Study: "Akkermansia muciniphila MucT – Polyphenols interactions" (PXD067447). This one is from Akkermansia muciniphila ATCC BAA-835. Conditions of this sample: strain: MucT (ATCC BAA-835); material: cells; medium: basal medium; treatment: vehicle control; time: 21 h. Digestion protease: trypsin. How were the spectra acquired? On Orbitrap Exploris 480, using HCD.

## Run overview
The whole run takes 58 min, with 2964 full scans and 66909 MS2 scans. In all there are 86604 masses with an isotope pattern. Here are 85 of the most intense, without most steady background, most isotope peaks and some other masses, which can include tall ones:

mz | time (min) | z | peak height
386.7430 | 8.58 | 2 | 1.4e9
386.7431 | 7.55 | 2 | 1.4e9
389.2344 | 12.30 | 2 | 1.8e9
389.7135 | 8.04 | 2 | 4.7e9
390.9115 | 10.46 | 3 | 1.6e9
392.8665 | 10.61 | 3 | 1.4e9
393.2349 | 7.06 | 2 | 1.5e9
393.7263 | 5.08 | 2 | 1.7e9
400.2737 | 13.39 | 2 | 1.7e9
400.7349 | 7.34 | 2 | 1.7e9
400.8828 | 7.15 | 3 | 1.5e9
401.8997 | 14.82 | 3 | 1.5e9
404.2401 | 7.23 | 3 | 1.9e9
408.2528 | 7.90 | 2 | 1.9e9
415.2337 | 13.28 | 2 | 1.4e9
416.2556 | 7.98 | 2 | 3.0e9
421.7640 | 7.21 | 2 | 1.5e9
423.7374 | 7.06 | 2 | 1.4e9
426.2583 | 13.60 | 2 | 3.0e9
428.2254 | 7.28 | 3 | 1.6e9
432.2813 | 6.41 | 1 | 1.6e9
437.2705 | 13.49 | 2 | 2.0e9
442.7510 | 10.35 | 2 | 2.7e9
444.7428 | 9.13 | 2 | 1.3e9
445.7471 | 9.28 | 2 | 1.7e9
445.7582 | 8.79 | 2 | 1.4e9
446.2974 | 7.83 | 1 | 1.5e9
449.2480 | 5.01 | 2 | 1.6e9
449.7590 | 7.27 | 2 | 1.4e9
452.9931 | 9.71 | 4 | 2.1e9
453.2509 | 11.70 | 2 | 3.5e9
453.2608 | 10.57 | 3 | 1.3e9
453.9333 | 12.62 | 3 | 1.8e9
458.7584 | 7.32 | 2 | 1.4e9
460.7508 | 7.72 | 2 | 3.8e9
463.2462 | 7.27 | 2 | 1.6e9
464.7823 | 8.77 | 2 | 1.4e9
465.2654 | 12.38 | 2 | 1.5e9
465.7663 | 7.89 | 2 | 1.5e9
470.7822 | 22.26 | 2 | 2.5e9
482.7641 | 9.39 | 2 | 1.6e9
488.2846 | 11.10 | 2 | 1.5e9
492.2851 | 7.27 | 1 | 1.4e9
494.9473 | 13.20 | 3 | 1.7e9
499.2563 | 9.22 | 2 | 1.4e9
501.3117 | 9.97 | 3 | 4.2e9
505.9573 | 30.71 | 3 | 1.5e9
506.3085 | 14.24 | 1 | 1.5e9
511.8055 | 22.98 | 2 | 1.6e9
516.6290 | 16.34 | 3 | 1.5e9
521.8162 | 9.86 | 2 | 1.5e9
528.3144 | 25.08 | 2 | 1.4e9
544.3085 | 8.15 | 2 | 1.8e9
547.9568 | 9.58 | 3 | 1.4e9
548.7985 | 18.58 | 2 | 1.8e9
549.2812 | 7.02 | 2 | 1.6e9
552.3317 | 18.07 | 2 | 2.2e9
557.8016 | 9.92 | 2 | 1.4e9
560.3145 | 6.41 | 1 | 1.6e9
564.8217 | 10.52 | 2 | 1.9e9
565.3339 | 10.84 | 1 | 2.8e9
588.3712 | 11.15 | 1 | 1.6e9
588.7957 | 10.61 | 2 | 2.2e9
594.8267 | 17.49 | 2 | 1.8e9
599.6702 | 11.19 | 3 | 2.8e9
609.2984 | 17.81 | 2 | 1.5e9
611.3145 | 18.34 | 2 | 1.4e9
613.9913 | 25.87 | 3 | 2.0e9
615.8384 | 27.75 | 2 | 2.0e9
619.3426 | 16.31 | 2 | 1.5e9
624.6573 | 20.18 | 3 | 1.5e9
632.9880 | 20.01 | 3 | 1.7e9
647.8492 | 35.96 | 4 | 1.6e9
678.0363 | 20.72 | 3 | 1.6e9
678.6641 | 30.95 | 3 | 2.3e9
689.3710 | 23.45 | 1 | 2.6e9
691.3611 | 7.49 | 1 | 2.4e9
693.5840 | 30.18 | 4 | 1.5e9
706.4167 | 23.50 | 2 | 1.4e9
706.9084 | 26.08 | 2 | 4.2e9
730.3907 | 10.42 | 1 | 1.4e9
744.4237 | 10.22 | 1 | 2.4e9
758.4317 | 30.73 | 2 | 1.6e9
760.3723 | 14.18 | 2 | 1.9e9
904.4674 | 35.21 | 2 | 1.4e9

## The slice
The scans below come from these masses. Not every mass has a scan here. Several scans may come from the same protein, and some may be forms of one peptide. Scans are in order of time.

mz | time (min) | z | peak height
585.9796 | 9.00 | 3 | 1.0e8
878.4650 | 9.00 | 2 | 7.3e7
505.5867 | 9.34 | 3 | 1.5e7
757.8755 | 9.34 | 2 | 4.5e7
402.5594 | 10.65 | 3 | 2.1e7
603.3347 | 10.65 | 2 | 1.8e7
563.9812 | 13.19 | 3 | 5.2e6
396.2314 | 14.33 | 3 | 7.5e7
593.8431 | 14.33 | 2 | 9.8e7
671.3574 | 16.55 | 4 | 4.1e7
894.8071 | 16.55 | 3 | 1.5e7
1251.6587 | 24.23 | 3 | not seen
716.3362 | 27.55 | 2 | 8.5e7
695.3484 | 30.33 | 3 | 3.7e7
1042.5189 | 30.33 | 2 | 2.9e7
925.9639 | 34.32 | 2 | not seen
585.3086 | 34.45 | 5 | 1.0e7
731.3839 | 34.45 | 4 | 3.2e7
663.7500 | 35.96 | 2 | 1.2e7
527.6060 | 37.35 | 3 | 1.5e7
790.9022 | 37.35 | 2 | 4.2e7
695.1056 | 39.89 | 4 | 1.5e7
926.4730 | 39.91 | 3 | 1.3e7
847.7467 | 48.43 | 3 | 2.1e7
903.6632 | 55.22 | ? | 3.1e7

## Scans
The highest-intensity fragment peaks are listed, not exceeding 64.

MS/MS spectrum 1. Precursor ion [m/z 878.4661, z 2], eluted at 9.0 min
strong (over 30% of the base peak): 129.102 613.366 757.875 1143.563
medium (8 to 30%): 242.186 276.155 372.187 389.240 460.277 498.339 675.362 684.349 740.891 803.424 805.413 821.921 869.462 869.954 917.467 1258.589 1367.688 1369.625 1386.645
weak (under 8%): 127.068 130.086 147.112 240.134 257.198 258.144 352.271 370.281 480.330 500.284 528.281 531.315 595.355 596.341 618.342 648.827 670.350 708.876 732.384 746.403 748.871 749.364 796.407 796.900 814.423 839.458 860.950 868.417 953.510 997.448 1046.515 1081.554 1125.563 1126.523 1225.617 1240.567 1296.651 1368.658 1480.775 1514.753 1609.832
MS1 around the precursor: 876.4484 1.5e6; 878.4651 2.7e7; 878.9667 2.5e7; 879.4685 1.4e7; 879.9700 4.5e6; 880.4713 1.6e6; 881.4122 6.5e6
Peptide matches: {"LKKQDPENGAGSAALEK": "high"}
Peaks accounted for:
y1: 147.112
y2: 276.155
y3: 389.240
y4: 460.277
y5: 531.315
y6: 618.342
y7: 675.362
y8: 746.403
y9: 803.424
y10: 917.467
y11: 1046.515
y12: 1143.563
y13: 1258.589
y14: 1386.645
y15: 1514.753
y15++: 757.875
y16++: 821.921
b2: 242.186
b3: 370.281
b4: 498.339
b5: 613.366
b7: 839.458
b8: 953.510
b10: 1081.554
b12: 1225.617
b13: 1296.651
b13++: 648.827
b14: 1367.688
b14++: 684.349
b15: 1480.775
b15++: 740.891
b16++: 805.413
y1-H2O: 129.102
y1-NH3: 130.086
y2-H2O: 258.144
y12-H2O: 1125.563
y14-NH3: 1369.625
y15-H2O++: 748.871
y15-NH3++: 749.364
b3-H2O: 352.271
b4-H2O: 480.330
b5-H2O: 595.355
b5-NH3: 596.341
b15-NH3++: 732.384
b16-H2O++: 796.407
b16-NH3++: 796.900
prec-H2O++: 869.462
prec-NH3++: 869.954
internal-KK: 257.198
internal-KQD: 372.187
internal-KKQD: 500.284

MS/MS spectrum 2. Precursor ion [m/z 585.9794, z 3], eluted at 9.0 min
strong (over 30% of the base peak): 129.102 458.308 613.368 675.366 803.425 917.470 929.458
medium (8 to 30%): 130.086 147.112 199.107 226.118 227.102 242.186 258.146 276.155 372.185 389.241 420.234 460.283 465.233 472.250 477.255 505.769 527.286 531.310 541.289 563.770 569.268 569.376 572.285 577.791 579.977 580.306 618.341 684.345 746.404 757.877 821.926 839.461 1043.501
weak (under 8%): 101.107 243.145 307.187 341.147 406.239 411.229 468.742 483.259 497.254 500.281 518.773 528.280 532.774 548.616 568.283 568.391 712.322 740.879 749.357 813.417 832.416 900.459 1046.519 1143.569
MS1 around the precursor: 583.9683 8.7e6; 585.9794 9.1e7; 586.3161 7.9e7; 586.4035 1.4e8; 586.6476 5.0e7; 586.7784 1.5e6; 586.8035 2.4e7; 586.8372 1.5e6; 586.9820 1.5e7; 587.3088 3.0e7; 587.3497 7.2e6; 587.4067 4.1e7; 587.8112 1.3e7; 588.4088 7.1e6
The same neutral mass as scan 1, at another charge and at about the same time. Recurring here: that scan's y7, y8, y9, y10, y11, y12, y15++ and y16++.
Peptide matches: {"LKKQDPENGAGSAALEK": "high"}
Peaks accounted for:
y1: 147.112
y2: 276.155
y3: 389.241
y4: 460.283
y5: 531.310
y6: 618.341
y7: 675.366
y8: 746.404
y9: 803.425
y10: 917.470
y11: 1046.519
y12: 1143.569
y12++: 572.285
y15++: 757.877
y16++: 821.926
b2: 242.186
b5: 613.368
b5++: 307.187
b7: 839.461
b7++: 420.234
b8++: 477.255
b9++: 505.769
b10++: 541.289
b14++: 684.345
b15++: 740.879
y1-H2O: 129.102
y1-NH3: 130.086
y2-H2O: 258.146
y12-NH3++: 563.770
y15-NH3++: 749.357
y16-NH3++: 813.417
b7-H2O++: 411.229
b8-NH3++: 468.742
b9-NH3++: 497.254
b10-NH3++: 532.774
prec-H2O+++: 579.977
prec-NH3+++: 580.306
internal-PE-CO: 199.107
internal-PE: 227.102
internal-QDP: 341.147
internal-KQD: 372.185
internal-KKQD: 500.281
Imm-K: 101.107

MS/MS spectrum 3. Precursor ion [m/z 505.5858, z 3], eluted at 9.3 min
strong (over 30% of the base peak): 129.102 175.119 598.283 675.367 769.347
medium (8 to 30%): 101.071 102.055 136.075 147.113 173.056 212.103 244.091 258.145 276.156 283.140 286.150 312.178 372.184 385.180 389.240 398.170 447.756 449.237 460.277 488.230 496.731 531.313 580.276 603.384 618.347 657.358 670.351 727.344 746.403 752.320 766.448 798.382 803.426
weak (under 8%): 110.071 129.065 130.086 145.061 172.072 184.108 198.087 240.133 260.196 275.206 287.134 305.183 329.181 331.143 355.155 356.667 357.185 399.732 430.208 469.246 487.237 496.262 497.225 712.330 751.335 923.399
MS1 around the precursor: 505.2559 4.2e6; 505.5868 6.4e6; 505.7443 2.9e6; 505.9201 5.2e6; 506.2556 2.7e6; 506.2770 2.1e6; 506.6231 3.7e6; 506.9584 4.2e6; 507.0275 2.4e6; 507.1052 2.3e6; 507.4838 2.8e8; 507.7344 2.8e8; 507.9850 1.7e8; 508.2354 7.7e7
Relative to scan 2, the neutral mass is about 241.18 Da lighter. Shared peaks include that scan's y2, y3, y4, y5, y6, y7, y8 and y9. Moved by the same mass, divided by the ion's charge: scan 2's b5 to 372.184 (b3 here), b7 to 598.283 (b5 here), b8++ to 356.667 (b6++ here), b9++ to 385.180 (b7++ here).
Peptide matches: {"KQDPENGAGSAALEK": "high"}
Peaks accounted for:
y1: 147.113
y2: 276.156
y3: 389.240
y4: 460.277
y5: 531.313
y6: 618.347
y7: 675.367
y8: 746.403
y9: 803.426
b3: 372.184
b4: 469.246
b5: 598.283
b6: 712.330
b6++: 356.667
b7: 769.347
b7++: 385.180
y1-H2O: 129.102
y1-NH3: 130.086
y2-H2O: 258.145
y7-H2O: 657.358
y7-H2O++: 329.181
b2-NH3: 240.133
b5-H2O: 580.276
b7-H2O: 751.335
b7-NH3: 752.320
internal-GA: 129.065
internal-GS: 145.061
internal-NG: 172.072
internal-QD: 244.091
internal-AGSA: 287.134
internal-PENG: 398.170
Imm-Q: 101.071
Imm-E: 102.055

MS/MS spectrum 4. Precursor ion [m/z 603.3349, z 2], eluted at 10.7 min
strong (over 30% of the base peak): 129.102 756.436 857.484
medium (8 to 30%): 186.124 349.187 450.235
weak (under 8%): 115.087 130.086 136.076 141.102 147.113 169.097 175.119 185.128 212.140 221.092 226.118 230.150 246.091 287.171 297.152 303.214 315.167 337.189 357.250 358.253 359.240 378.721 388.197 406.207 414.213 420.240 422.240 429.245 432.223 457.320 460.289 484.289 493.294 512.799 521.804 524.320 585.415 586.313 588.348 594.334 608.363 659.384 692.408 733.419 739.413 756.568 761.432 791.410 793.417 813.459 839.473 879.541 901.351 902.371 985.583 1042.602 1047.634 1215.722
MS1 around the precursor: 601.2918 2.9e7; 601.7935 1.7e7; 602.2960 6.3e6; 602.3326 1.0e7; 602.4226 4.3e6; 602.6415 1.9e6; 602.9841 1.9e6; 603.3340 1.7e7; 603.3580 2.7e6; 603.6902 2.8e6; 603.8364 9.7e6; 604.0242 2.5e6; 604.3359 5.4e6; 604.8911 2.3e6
Peptide matches: {"YGKTPAQTALR": "high"}
Peaks accounted for:
y1: 175.119
y3: 359.240
y4: 460.289
y5: 588.348
y6: 659.384
y7: 756.436
y7++: 378.721
y8: 857.484
y8++: 429.245
y9: 985.583
y9++: 493.294
y10: 1042.602
y10++: 521.804
b2: 221.092
b3: 349.187
b4: 450.235
y7-NH3: 739.413
y8-H2O: 839.473
y8-H2O++: 420.240
y9-H2O++: 484.289
y10-H2O++: 512.799
b4-H2O: 432.223
a4: 422.240
prec-H2O++: 594.334
internal-PA-CO: 141.102
internal-PA: 169.097
internal-AL: 185.128
internal-GK: 186.124
internal-KT-H2O: 212.140
internal-KT: 230.150
internal-GKT: 287.171
Imm-Y: 136.076

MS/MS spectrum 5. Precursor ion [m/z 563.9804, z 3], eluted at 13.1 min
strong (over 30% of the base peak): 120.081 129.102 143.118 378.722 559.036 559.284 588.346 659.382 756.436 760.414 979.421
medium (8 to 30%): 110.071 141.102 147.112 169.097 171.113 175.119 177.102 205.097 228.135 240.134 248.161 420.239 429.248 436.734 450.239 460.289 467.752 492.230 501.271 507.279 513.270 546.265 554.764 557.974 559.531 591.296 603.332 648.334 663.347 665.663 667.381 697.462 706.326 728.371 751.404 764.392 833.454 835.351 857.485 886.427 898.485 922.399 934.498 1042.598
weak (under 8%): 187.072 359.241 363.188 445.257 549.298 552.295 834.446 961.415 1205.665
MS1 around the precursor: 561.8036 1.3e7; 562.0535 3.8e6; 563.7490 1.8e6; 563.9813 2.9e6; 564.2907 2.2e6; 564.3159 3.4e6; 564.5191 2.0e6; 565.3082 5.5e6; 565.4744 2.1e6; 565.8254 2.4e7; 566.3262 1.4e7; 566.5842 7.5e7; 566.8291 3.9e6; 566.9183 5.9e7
Relative to scan 4, the neutral mass is about 484.26 Da heavier. The peaks in common include scan 4's y4, y5, y6, y7, y7++, y8, y8++ and y10. Shifted by that mass: scan 4's b3 to 833.454 (b8 here), b4 to 934.498 (b9 here).
Peptide matches: {"GIGEKYGKTPAQTALR": "high"}
Peaks accounted for:
y1: 175.119
y3: 359.241
y4: 460.289
y5: 588.346
y6: 659.382
y7: 756.436
y7++: 378.722
y8: 857.485
y8++: 429.248
y10: 1042.598
y11: 1205.665
y11++: 603.332
y12++: 667.381
y14++: 760.414
b2: 171.113
b3: 228.135
b6: 648.334
b8: 833.454
b9: 934.498
b9++: 467.752
y8-H2O++: 420.239
y14-H2O++: 751.404
b10-H2O++: 507.279
a2: 143.118
prec-H2O+++: 557.974
internal-PA-CO: 141.102
internal-PA: 169.097
internal-GE: 187.072
Probable co-eluting peptide: FGSEDVEDTK (2+, m/z 563.75): y1 147.112, b2 205.097, y2 248.161, y3 363.188, y4 492.230, y5 591.296, y6 706.326, y8 922.399, y9 979.421

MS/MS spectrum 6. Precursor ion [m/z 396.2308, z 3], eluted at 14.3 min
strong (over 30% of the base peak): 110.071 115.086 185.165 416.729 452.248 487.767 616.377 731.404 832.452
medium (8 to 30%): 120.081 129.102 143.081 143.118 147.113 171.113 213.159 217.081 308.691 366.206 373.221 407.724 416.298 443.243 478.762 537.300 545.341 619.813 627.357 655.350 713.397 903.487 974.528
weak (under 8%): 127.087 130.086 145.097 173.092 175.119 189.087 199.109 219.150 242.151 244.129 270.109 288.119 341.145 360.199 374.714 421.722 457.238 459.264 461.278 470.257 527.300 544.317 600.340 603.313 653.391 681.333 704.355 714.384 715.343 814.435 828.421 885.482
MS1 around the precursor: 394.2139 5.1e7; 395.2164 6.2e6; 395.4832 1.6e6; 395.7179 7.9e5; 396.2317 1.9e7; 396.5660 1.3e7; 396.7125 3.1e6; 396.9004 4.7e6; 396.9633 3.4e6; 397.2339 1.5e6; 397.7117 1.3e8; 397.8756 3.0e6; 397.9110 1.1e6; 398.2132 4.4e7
Peptide matches: {"LVAATDAERLK": "high"}
Peaks accounted for:
y1: 147.113
y3: 416.298
y4: 545.341
y5: 616.377
y5++: 308.691
y6: 731.404
y6++: 366.206
y7: 832.452
y7++: 416.729
y8: 903.487
y8++: 452.248
y9: 974.528
y9++: 487.767
y10++: 537.300
b2: 213.159
y1-H2O: 129.102
y1-NH3: 130.086
y6-H2O: 713.397
y6-NH3: 714.384
y7-H2O: 814.435
y7-H2O++: 407.724
y8-H2O: 885.482
y8-H2O++: 443.243
y9-H2O++: 478.762
a2: 185.165
internal-AA-CO: 115.086
internal-AA: 143.081
internal-VA-CO: 143.118
internal-AT-CO: 145.097
internal-VA: 171.113
internal-AT: 173.092
internal-TD-CO: 189.087
internal-TD: 217.081
internal-VAA: 242.151
internal-AAT: 244.129
internal-ATD-H2O: 270.109
internal-ATD: 288.119

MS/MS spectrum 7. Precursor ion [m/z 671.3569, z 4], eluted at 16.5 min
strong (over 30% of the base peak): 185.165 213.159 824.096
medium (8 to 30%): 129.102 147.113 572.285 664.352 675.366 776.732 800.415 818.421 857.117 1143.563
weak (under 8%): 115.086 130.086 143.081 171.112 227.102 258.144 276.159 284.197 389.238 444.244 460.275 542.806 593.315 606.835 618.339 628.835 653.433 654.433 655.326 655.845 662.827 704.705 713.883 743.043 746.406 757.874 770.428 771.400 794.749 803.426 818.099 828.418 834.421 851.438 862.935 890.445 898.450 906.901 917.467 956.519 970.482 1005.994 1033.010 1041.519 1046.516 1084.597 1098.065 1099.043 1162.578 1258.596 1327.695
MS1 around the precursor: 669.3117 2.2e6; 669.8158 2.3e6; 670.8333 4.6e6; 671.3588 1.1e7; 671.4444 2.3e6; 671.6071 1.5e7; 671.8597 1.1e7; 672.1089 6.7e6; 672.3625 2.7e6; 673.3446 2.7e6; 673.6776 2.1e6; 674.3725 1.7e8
Compared with scan 1, the neutral mass is about 926.48 Da heavier. Shared peaks include scan 1's y7, y8, y9, y10, y11, y12, y13 and y15++.
Peptide matches: {"LVAATDAERLKKQDPENGAGSAALEK": "high"}
Peaks accounted for:
y1: 147.113
y2: 276.159
y3: 389.238
y4: 460.275
y6: 618.339
y7: 675.366
y8: 746.406
y9: 803.426
y10: 917.467
y11: 1046.516
y12: 1143.563
y12++: 572.285
y13: 1258.596
y15++: 757.874
y18++: 956.519
y20+++: 704.705
y21+++: 743.043
y22+++: 776.732
y23+++: 800.415
y24+++: 824.096
y25+++: 857.117
b2: 213.159
b3: 284.197
b8: 771.400
b14++: 770.428
y1-H2O: 129.102
y1-NH3: 130.086
y2-H2O: 258.144
a2: 185.165
internal-AA-CO: 115.086
internal-AA: 143.081
internal-VA: 171.112
internal-PE: 227.102

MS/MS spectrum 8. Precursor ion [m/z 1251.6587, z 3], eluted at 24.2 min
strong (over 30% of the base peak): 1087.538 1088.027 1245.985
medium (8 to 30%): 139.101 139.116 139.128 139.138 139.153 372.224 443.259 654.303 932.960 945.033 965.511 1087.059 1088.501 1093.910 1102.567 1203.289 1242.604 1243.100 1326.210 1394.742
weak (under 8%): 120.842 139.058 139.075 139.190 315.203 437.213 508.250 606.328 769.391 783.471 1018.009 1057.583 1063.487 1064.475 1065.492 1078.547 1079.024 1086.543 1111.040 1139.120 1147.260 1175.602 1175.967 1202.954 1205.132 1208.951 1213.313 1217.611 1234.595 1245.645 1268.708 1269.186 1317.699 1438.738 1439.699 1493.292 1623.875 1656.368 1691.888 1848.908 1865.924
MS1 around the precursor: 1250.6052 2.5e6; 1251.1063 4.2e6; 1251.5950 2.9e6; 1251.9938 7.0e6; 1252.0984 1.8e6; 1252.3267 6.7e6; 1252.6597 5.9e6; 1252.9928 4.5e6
Peptide matches: no confident match

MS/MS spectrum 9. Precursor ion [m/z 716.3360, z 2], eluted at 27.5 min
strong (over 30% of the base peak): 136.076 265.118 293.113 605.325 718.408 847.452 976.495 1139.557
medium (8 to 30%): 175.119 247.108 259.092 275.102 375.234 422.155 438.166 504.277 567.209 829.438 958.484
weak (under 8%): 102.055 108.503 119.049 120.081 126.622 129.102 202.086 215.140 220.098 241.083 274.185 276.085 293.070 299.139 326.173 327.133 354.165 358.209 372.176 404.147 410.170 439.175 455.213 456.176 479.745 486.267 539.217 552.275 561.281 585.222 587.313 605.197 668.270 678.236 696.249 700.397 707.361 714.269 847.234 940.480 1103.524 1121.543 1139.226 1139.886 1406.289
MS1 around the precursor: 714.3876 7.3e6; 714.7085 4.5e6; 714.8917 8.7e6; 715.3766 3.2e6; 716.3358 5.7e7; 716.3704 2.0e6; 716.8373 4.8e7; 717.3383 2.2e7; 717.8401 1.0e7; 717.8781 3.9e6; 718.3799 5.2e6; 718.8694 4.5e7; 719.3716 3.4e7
Peptide matches: {"EYYEELTETVR": "high"}
Peaks accounted for:
y1: 175.119
y2: 274.185
y3: 375.234
y4: 504.277
y5: 605.325
y6: 718.408
y7: 847.452
y8: 976.495
y9: 1139.557
b2: 293.113
b3: 456.176
b4: 585.222
y3-NH3: 358.209
y4-H2O: 486.267
y5-H2O: 587.313
y6-H2O: 700.397
y7-H2O: 829.438
y8-H2O: 958.484
y8-H2O++: 479.745
y9-H2O: 1121.543
y9-H2O++: 561.281
b2-H2O: 275.102
b3-H2O: 438.166
b4-H2O: 567.209
b5-H2O: 696.249
a1: 102.055
a2: 265.118
internal-LT: 215.140
internal-EE-H2O: 241.083
internal-EE: 259.092
internal-YY-CO: 299.139
internal-YY: 327.133
internal-EEL-H2O: 354.165
internal-EEL: 372.176
internal-YEE-H2O: 404.147
internal-YEE: 422.155
Imm-Y: 136.076

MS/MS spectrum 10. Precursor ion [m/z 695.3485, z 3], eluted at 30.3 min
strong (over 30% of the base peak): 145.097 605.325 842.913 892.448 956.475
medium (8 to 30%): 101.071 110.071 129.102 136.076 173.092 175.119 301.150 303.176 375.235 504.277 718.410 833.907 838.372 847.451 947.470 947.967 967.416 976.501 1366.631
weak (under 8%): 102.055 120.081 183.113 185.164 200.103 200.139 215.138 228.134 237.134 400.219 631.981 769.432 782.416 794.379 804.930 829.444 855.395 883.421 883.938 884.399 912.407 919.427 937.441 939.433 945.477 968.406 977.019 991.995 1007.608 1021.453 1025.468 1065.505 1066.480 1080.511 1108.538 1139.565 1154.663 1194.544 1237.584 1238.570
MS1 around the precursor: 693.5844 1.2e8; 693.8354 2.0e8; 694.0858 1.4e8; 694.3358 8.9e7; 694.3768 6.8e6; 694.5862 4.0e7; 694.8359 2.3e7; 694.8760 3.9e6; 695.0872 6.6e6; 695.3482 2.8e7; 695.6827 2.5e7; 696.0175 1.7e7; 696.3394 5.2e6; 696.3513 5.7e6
Relative to scan 9, this peptide measures about 652.37 Da heavier. Shared peaks include scan 9's y1, y3, y4, y5, y6, y7, y8 and y9. Moved by the same mass: that scan's b2 to 945.477 (b8 here), b3 to 1108.538 (b9 here), b4 to 1237.584 (b10 here).
Peptide matches: {"TAQVPREYYEELTETVR": "high"}
Peaks accounted for:
y1: 175.119
y3: 375.235
y4: 504.277
y5: 605.325
y6: 718.410
y7: 847.451
y8: 976.501
y9: 1139.565
y12++: 794.379
y13++: 842.913
y14++: 892.448
y15++: 956.475
y16++: 991.995
b2: 173.092
b3: 301.150
b4: 400.219
b7: 782.416
b8: 945.477
b9: 1108.538
b10: 1237.584
b11: 1366.631
y7-H2O: 829.444
y13-H2O++: 833.907
y14-NH3++: 883.938
y15-H2O++: 947.470
y15-NH3++: 947.967
a2: 145.097
internal-AQ: 200.103
internal-QV-CO: 200.139
internal-LT: 215.138
internal-QV: 228.134
internal-PREYYE: 838.372
Imm-Q: 101.071
Imm-E: 102.055
Imm-Y: 136.076

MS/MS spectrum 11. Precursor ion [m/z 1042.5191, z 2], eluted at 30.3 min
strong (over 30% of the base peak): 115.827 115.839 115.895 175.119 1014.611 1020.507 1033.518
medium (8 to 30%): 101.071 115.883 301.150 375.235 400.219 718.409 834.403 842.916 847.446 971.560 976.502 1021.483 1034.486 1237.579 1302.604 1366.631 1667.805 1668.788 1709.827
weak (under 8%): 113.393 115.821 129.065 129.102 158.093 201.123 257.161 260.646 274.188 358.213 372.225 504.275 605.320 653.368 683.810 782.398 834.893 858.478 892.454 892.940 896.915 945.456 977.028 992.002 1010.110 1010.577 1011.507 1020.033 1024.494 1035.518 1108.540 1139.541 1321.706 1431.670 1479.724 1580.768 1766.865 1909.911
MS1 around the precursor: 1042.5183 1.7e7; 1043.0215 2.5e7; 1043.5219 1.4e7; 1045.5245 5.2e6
Same neutral mass as scan 10, at another charge and at about the same time. Shared peaks include that scan's y5, y6, y7, y8, y9, y13++, y14++ and y16++.
Peptide matches: {"TAQVPREYYEELTETVR": "high"}
Peaks accounted for:
y1: 175.119
y2: 274.188
y3: 375.235
y4: 504.275
y5: 605.320
y6: 718.409
y7: 847.446
y8: 976.502
y9: 1139.541
y10: 1302.604
y11: 1431.670
y13++: 842.916
y14++: 892.454
y16++: 992.002
b3: 301.150
b4: 400.219
b6: 653.368
b9: 1108.540
b10: 1237.579
b11: 1366.631
b11++: 683.810
b12: 1479.724
b13: 1580.768
b14: 1709.827
b16: 1909.911
y1-NH3: 158.093
y2-NH3: 257.161
y3-NH3: 358.213
y13-NH3: 1667.805
y13-NH3++: 834.403
y14-NH3: 1766.865
b15-H2O++: 896.915
a4: 372.225
prec-H2O++: 1033.518
internal-TV: 201.123
Imm-Q: 101.071

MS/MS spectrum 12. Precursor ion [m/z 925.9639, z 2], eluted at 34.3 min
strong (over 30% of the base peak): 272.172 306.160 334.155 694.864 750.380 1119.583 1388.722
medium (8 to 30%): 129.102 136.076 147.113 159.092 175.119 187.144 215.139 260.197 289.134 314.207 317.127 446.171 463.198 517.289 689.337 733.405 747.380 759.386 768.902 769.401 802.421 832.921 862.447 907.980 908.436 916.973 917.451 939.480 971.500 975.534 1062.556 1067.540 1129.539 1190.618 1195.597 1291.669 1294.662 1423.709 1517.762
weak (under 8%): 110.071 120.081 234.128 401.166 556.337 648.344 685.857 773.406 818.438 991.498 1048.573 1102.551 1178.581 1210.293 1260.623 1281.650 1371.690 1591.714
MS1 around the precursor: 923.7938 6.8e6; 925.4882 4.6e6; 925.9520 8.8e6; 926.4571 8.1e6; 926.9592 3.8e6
Peptide matches: {"WFEPTAGSLEAMRDLK": "high"}
Peaks accounted for:
y1: 147.113
y2: 260.197
y6: 733.405
y7: 862.447
y8: 975.534
y9: 1062.556
y10: 1119.583
y11: 1190.618
y12: 1291.669
y13: 1388.722
y13++: 694.864
y14: 1517.762
y14++: 759.386
y15++: 832.921
b2: 334.155
b3: 463.198
b14: 1591.714
y1-H2O: 129.102
y10-NH3: 1102.551
y13-NH3: 1371.690
y13-H2O++: 685.857
y14-H2O++: 750.380
a2: 306.160
prec-NH3++: 917.451
Imm-F: 120.081
Imm-W: 159.092
Probable co-eluting peptide: TLVLEVQQHIGDGWVR (2+, m/z 925.50): y1 175.119, b2 215.139, b3 314.207, y4 517.289, b5 556.337, y6 689.337, y7 802.421, y8 939.480, b9 1048.573, y9 1067.540, y10 1195.597, y11 1294.662, y12 1423.709

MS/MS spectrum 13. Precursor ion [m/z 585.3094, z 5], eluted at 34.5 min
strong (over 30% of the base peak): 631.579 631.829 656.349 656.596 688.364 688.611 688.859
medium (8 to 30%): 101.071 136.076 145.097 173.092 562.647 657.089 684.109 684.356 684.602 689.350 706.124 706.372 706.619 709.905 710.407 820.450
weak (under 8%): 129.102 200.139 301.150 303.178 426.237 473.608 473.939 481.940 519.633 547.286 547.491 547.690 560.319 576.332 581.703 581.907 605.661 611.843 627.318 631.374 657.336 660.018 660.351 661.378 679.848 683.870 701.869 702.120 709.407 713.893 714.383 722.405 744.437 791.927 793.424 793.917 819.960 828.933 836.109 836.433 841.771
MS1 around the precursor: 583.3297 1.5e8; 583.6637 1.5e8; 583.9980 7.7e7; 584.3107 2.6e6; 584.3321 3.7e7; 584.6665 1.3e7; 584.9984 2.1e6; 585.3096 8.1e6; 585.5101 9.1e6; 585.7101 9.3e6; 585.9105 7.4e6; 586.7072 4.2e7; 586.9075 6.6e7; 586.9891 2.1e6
Peptide matches: {"TAQVPREYYEELTETVRVGLREQR": "fairly high"}
Peaks accounted for:
y2: 303.178
y12++: 722.405
y12+++: 481.940
y13+++: 519.633
y14+++: 562.647
y15+++: 605.661
y16+++: 660.018
y20+++: 841.771
b2: 173.092
b3: 301.150
b17+++: 689.350
y12-NH3++: 713.893
a2: 145.097
prec-H2O^5: 581.703
prec-NH3^5: 581.907
Imm-Q: 101.071
Imm-Y: 136.076
y16+++ 13C: 660.351

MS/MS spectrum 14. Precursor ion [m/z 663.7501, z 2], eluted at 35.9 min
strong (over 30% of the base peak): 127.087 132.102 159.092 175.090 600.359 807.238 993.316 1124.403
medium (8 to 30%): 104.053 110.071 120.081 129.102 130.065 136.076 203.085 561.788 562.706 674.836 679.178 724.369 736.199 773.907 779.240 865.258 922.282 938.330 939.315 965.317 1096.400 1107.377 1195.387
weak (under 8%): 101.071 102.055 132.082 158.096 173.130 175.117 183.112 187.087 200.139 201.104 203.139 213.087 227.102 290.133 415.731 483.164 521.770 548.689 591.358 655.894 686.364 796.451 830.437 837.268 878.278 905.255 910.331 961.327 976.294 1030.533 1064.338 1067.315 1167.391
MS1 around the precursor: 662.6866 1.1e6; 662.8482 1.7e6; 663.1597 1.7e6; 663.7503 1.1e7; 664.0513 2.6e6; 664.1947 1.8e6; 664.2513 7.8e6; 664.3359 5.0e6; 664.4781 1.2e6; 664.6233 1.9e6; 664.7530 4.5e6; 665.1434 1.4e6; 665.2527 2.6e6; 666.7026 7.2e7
Peptide matches: unknown

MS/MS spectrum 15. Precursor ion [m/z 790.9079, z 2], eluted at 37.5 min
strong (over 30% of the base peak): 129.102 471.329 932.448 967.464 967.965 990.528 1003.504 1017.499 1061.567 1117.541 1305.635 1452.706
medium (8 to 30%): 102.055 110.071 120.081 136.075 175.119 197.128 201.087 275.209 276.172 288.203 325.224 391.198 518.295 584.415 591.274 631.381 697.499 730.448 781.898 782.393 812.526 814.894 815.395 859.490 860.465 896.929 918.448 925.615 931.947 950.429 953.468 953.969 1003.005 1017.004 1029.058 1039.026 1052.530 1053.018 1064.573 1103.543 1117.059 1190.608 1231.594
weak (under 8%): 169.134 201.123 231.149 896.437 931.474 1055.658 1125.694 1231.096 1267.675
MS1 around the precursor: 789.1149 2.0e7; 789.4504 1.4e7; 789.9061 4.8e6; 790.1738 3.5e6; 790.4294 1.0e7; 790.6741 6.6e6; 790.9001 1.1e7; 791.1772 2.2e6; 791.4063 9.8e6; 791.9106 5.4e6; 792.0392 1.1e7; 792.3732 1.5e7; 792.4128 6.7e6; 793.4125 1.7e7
Peptide matches: {"KFDEAMEVLTELR": "high"}
Peaks accounted for:
y1: 175.119
y2: 288.203
y4: 518.295
y5: 631.381
y6: 730.448
y7: 859.490
y8: 990.528
y9: 1061.567
y10: 1190.608
y11: 1305.635
y12: 1452.706
b2: 276.172
b3: 391.198
b5: 591.274
b8: 950.429
prec-H2O++: 781.898
prec-NH3++: 782.393
Imm-E: 102.055
Imm-F: 120.081
Probable co-eluting peptide: YFRFSALSEAQGRDYAAVAELDIIPVKK (4+, m/z 790.18): y2 275.209, y4 471.329, y5 584.415, y6 697.499, y7 812.526, y10 1125.694

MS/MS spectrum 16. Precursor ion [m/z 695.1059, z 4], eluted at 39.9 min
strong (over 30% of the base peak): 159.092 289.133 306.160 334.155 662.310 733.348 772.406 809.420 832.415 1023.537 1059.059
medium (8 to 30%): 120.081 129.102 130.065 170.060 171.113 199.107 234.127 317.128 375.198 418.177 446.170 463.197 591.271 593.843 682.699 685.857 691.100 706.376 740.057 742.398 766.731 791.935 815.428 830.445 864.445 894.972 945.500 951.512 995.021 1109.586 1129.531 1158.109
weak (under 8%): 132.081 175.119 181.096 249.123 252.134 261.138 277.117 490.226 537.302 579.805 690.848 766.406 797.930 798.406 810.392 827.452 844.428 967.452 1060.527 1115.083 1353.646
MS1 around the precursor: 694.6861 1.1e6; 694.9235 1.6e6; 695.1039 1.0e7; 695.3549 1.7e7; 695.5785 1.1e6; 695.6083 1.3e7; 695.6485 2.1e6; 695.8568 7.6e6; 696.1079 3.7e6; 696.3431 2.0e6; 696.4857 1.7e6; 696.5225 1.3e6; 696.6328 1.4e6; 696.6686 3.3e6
Compared with scan 12, the neutral mass is about 926.48 Da heavier. Shared peaks include that scan's b2 and b3. Moved by the same mass, divided by the ion's charge: that scan's y13++ to 1158.109 (y22++ here).
Peptide matches: {"WFEPTAGSLEAMRDLKLVAATDAER": "high"}
Peaks accounted for:
y1: 175.119
y3: 375.198
y4: 490.226
y5: 591.271
y6: 662.310
y7: 733.348
y8: 832.415
y9: 945.500
y10++: 537.302
y11++: 593.843
y15++: 830.445
y16++: 894.972
y17++: 951.512
y18++: 995.021
y19++: 1023.537
y19+++: 682.699
y20++: 1059.059
y20+++: 706.376
y21++: 1109.586
y21+++: 740.057
y22++: 1158.109
y22+++: 772.406
y23+++: 815.428
y24+++: 864.445
b2: 334.155
b3: 463.197
a2: 306.160
prec-NH3++++: 690.848
internal-VA: 171.113
internal-PT-H2O: 181.096
internal-PT: 199.107
internal-FE-CO: 249.123
internal-FE: 277.117
Imm-F: 120.081
Imm-W: 159.092
prec-NH3++++ 13C: 691.100

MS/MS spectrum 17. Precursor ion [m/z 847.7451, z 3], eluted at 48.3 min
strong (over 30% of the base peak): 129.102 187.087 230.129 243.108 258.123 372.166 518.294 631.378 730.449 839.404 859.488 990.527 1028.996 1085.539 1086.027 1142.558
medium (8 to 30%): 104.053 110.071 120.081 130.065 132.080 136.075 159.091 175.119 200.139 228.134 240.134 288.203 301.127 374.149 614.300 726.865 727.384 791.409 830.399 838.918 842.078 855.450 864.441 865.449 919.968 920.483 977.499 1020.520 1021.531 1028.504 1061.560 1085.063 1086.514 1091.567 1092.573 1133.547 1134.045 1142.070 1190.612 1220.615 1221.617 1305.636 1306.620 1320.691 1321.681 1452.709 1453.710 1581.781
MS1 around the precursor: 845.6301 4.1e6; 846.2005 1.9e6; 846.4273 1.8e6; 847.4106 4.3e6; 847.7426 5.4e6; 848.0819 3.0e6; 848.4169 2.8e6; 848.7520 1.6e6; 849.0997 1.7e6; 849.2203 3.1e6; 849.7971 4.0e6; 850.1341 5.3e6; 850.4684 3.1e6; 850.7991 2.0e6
Against scan 15, the neutral mass is about 960.41 Da heavier. Recurring here: scan 15's y5, y6, y7, y8, y9, y10, y11 and y12.
Peptide matches: {"AWDLCDEKKFDEAMEVLTELR": "fairly high"}
Peaks accounted for:
y1: 175.119
y2: 288.203
y4: 518.294
y5: 631.378
y6: 730.449
y7: 859.488
y8: 990.527
y9: 1061.560
y10: 1190.612
y11: 1305.636
y12: 1452.709
y12++: 726.865
y19++: 1142.558
b2: 258.123
y19-H2O++: 1133.547
y19-NH3++: 1134.045
a2: 230.129
Imm-M: 104.053
Imm-F: 120.081
Imm-W: 159.091
y12 13C: 1453.710

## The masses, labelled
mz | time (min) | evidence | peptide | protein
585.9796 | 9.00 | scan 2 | LKKQDPENGAGSAALEK | Uncharacterized protein (B2UL22)
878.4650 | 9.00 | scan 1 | LKKQDPENGAGSAALEK | Uncharacterized protein (B2UL22)
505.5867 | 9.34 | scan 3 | KQDPENGAGSAALEK | Uncharacterized protein (B2UL22)
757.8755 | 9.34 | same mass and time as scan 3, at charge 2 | KQDPENGAGSAALEK | Uncharacterized protein (B2UL22)
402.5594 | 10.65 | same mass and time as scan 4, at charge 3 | YGKTPAQTALR | 2,5-didehydrogluconate reductase (B2UN07)
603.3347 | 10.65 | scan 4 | YGKTPAQTALR | 2,5-didehydrogluconate reductase (B2UN07)
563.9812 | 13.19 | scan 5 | GIGEKYGKTPAQTALR | 2,5-didehydrogluconate reductase (B2UN07)
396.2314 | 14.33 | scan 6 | LVAATDAERLK | Uncharacterized protein (B2UL22)
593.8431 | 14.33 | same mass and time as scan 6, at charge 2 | LVAATDAERLK | Uncharacterized protein (B2UL22)
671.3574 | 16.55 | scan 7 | LVAATDAERLKKQDPENGAGSAALEK | Uncharacterized protein (B2UL22)
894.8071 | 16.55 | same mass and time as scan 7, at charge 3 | LVAATDAERLKKQDPENGAGSAALEK | Uncharacterized protein (B2UL22)
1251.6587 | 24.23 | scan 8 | unknown | -
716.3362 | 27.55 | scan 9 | EYYEELTETVR | Uncharacterized protein (B2UL22)
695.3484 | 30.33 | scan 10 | TAQVPREYYEELTETVR | Uncharacterized protein (B2UL22)
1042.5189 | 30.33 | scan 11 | TAQVPREYYEELTETVR | Uncharacterized protein (B2UL22)
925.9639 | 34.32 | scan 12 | WFEPTAGSLEAMRDLK | Uncharacterized protein (B2UL22)
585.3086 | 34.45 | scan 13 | TAQVPREYYEELTETVRVGLREQR | Uncharacterized protein (B2UL22)
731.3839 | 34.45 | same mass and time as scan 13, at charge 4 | TAQVPREYYEELTETVRVGLREQR | Uncharacterized protein (B2UL22)
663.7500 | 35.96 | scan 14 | unknown | -
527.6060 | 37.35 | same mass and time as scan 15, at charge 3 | KFDEAMEVLTELR | Uncharacterized protein (B2UL22)
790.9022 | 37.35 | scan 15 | KFDEAMEVLTELR | Uncharacterized protein (B2UL22)
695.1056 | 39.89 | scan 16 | WFEPTAGSLEAMRDLKLVAATDAER | Uncharacterized protein (B2UL22)
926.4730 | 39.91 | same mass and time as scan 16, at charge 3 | WFEPTAGSLEAMRDLKLVAATDAER | Uncharacterized protein (B2UL22)
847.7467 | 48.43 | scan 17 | AWDLCDEKKFDEAMEVLTELR | Uncharacterized protein (B2UL22) (or a close relative)
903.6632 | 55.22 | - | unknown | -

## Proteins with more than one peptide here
- Scans 1, 2, 3, 6, 7, 9, 10, 11, 12, 13, 15, 16 and 17: 11 peptides of Uncharacterized protein (Amuc_1473, B2UL22). These scans cover residues 287-373 of its 408 residues. 1 of the peptides could also come from a close relative.
- Scans 4 and 5: 2 peptides of 2,5-didehydrogluconate reductase (Amuc_1800, B2UN07). These scans cover residues 201-216 of its 282 residues.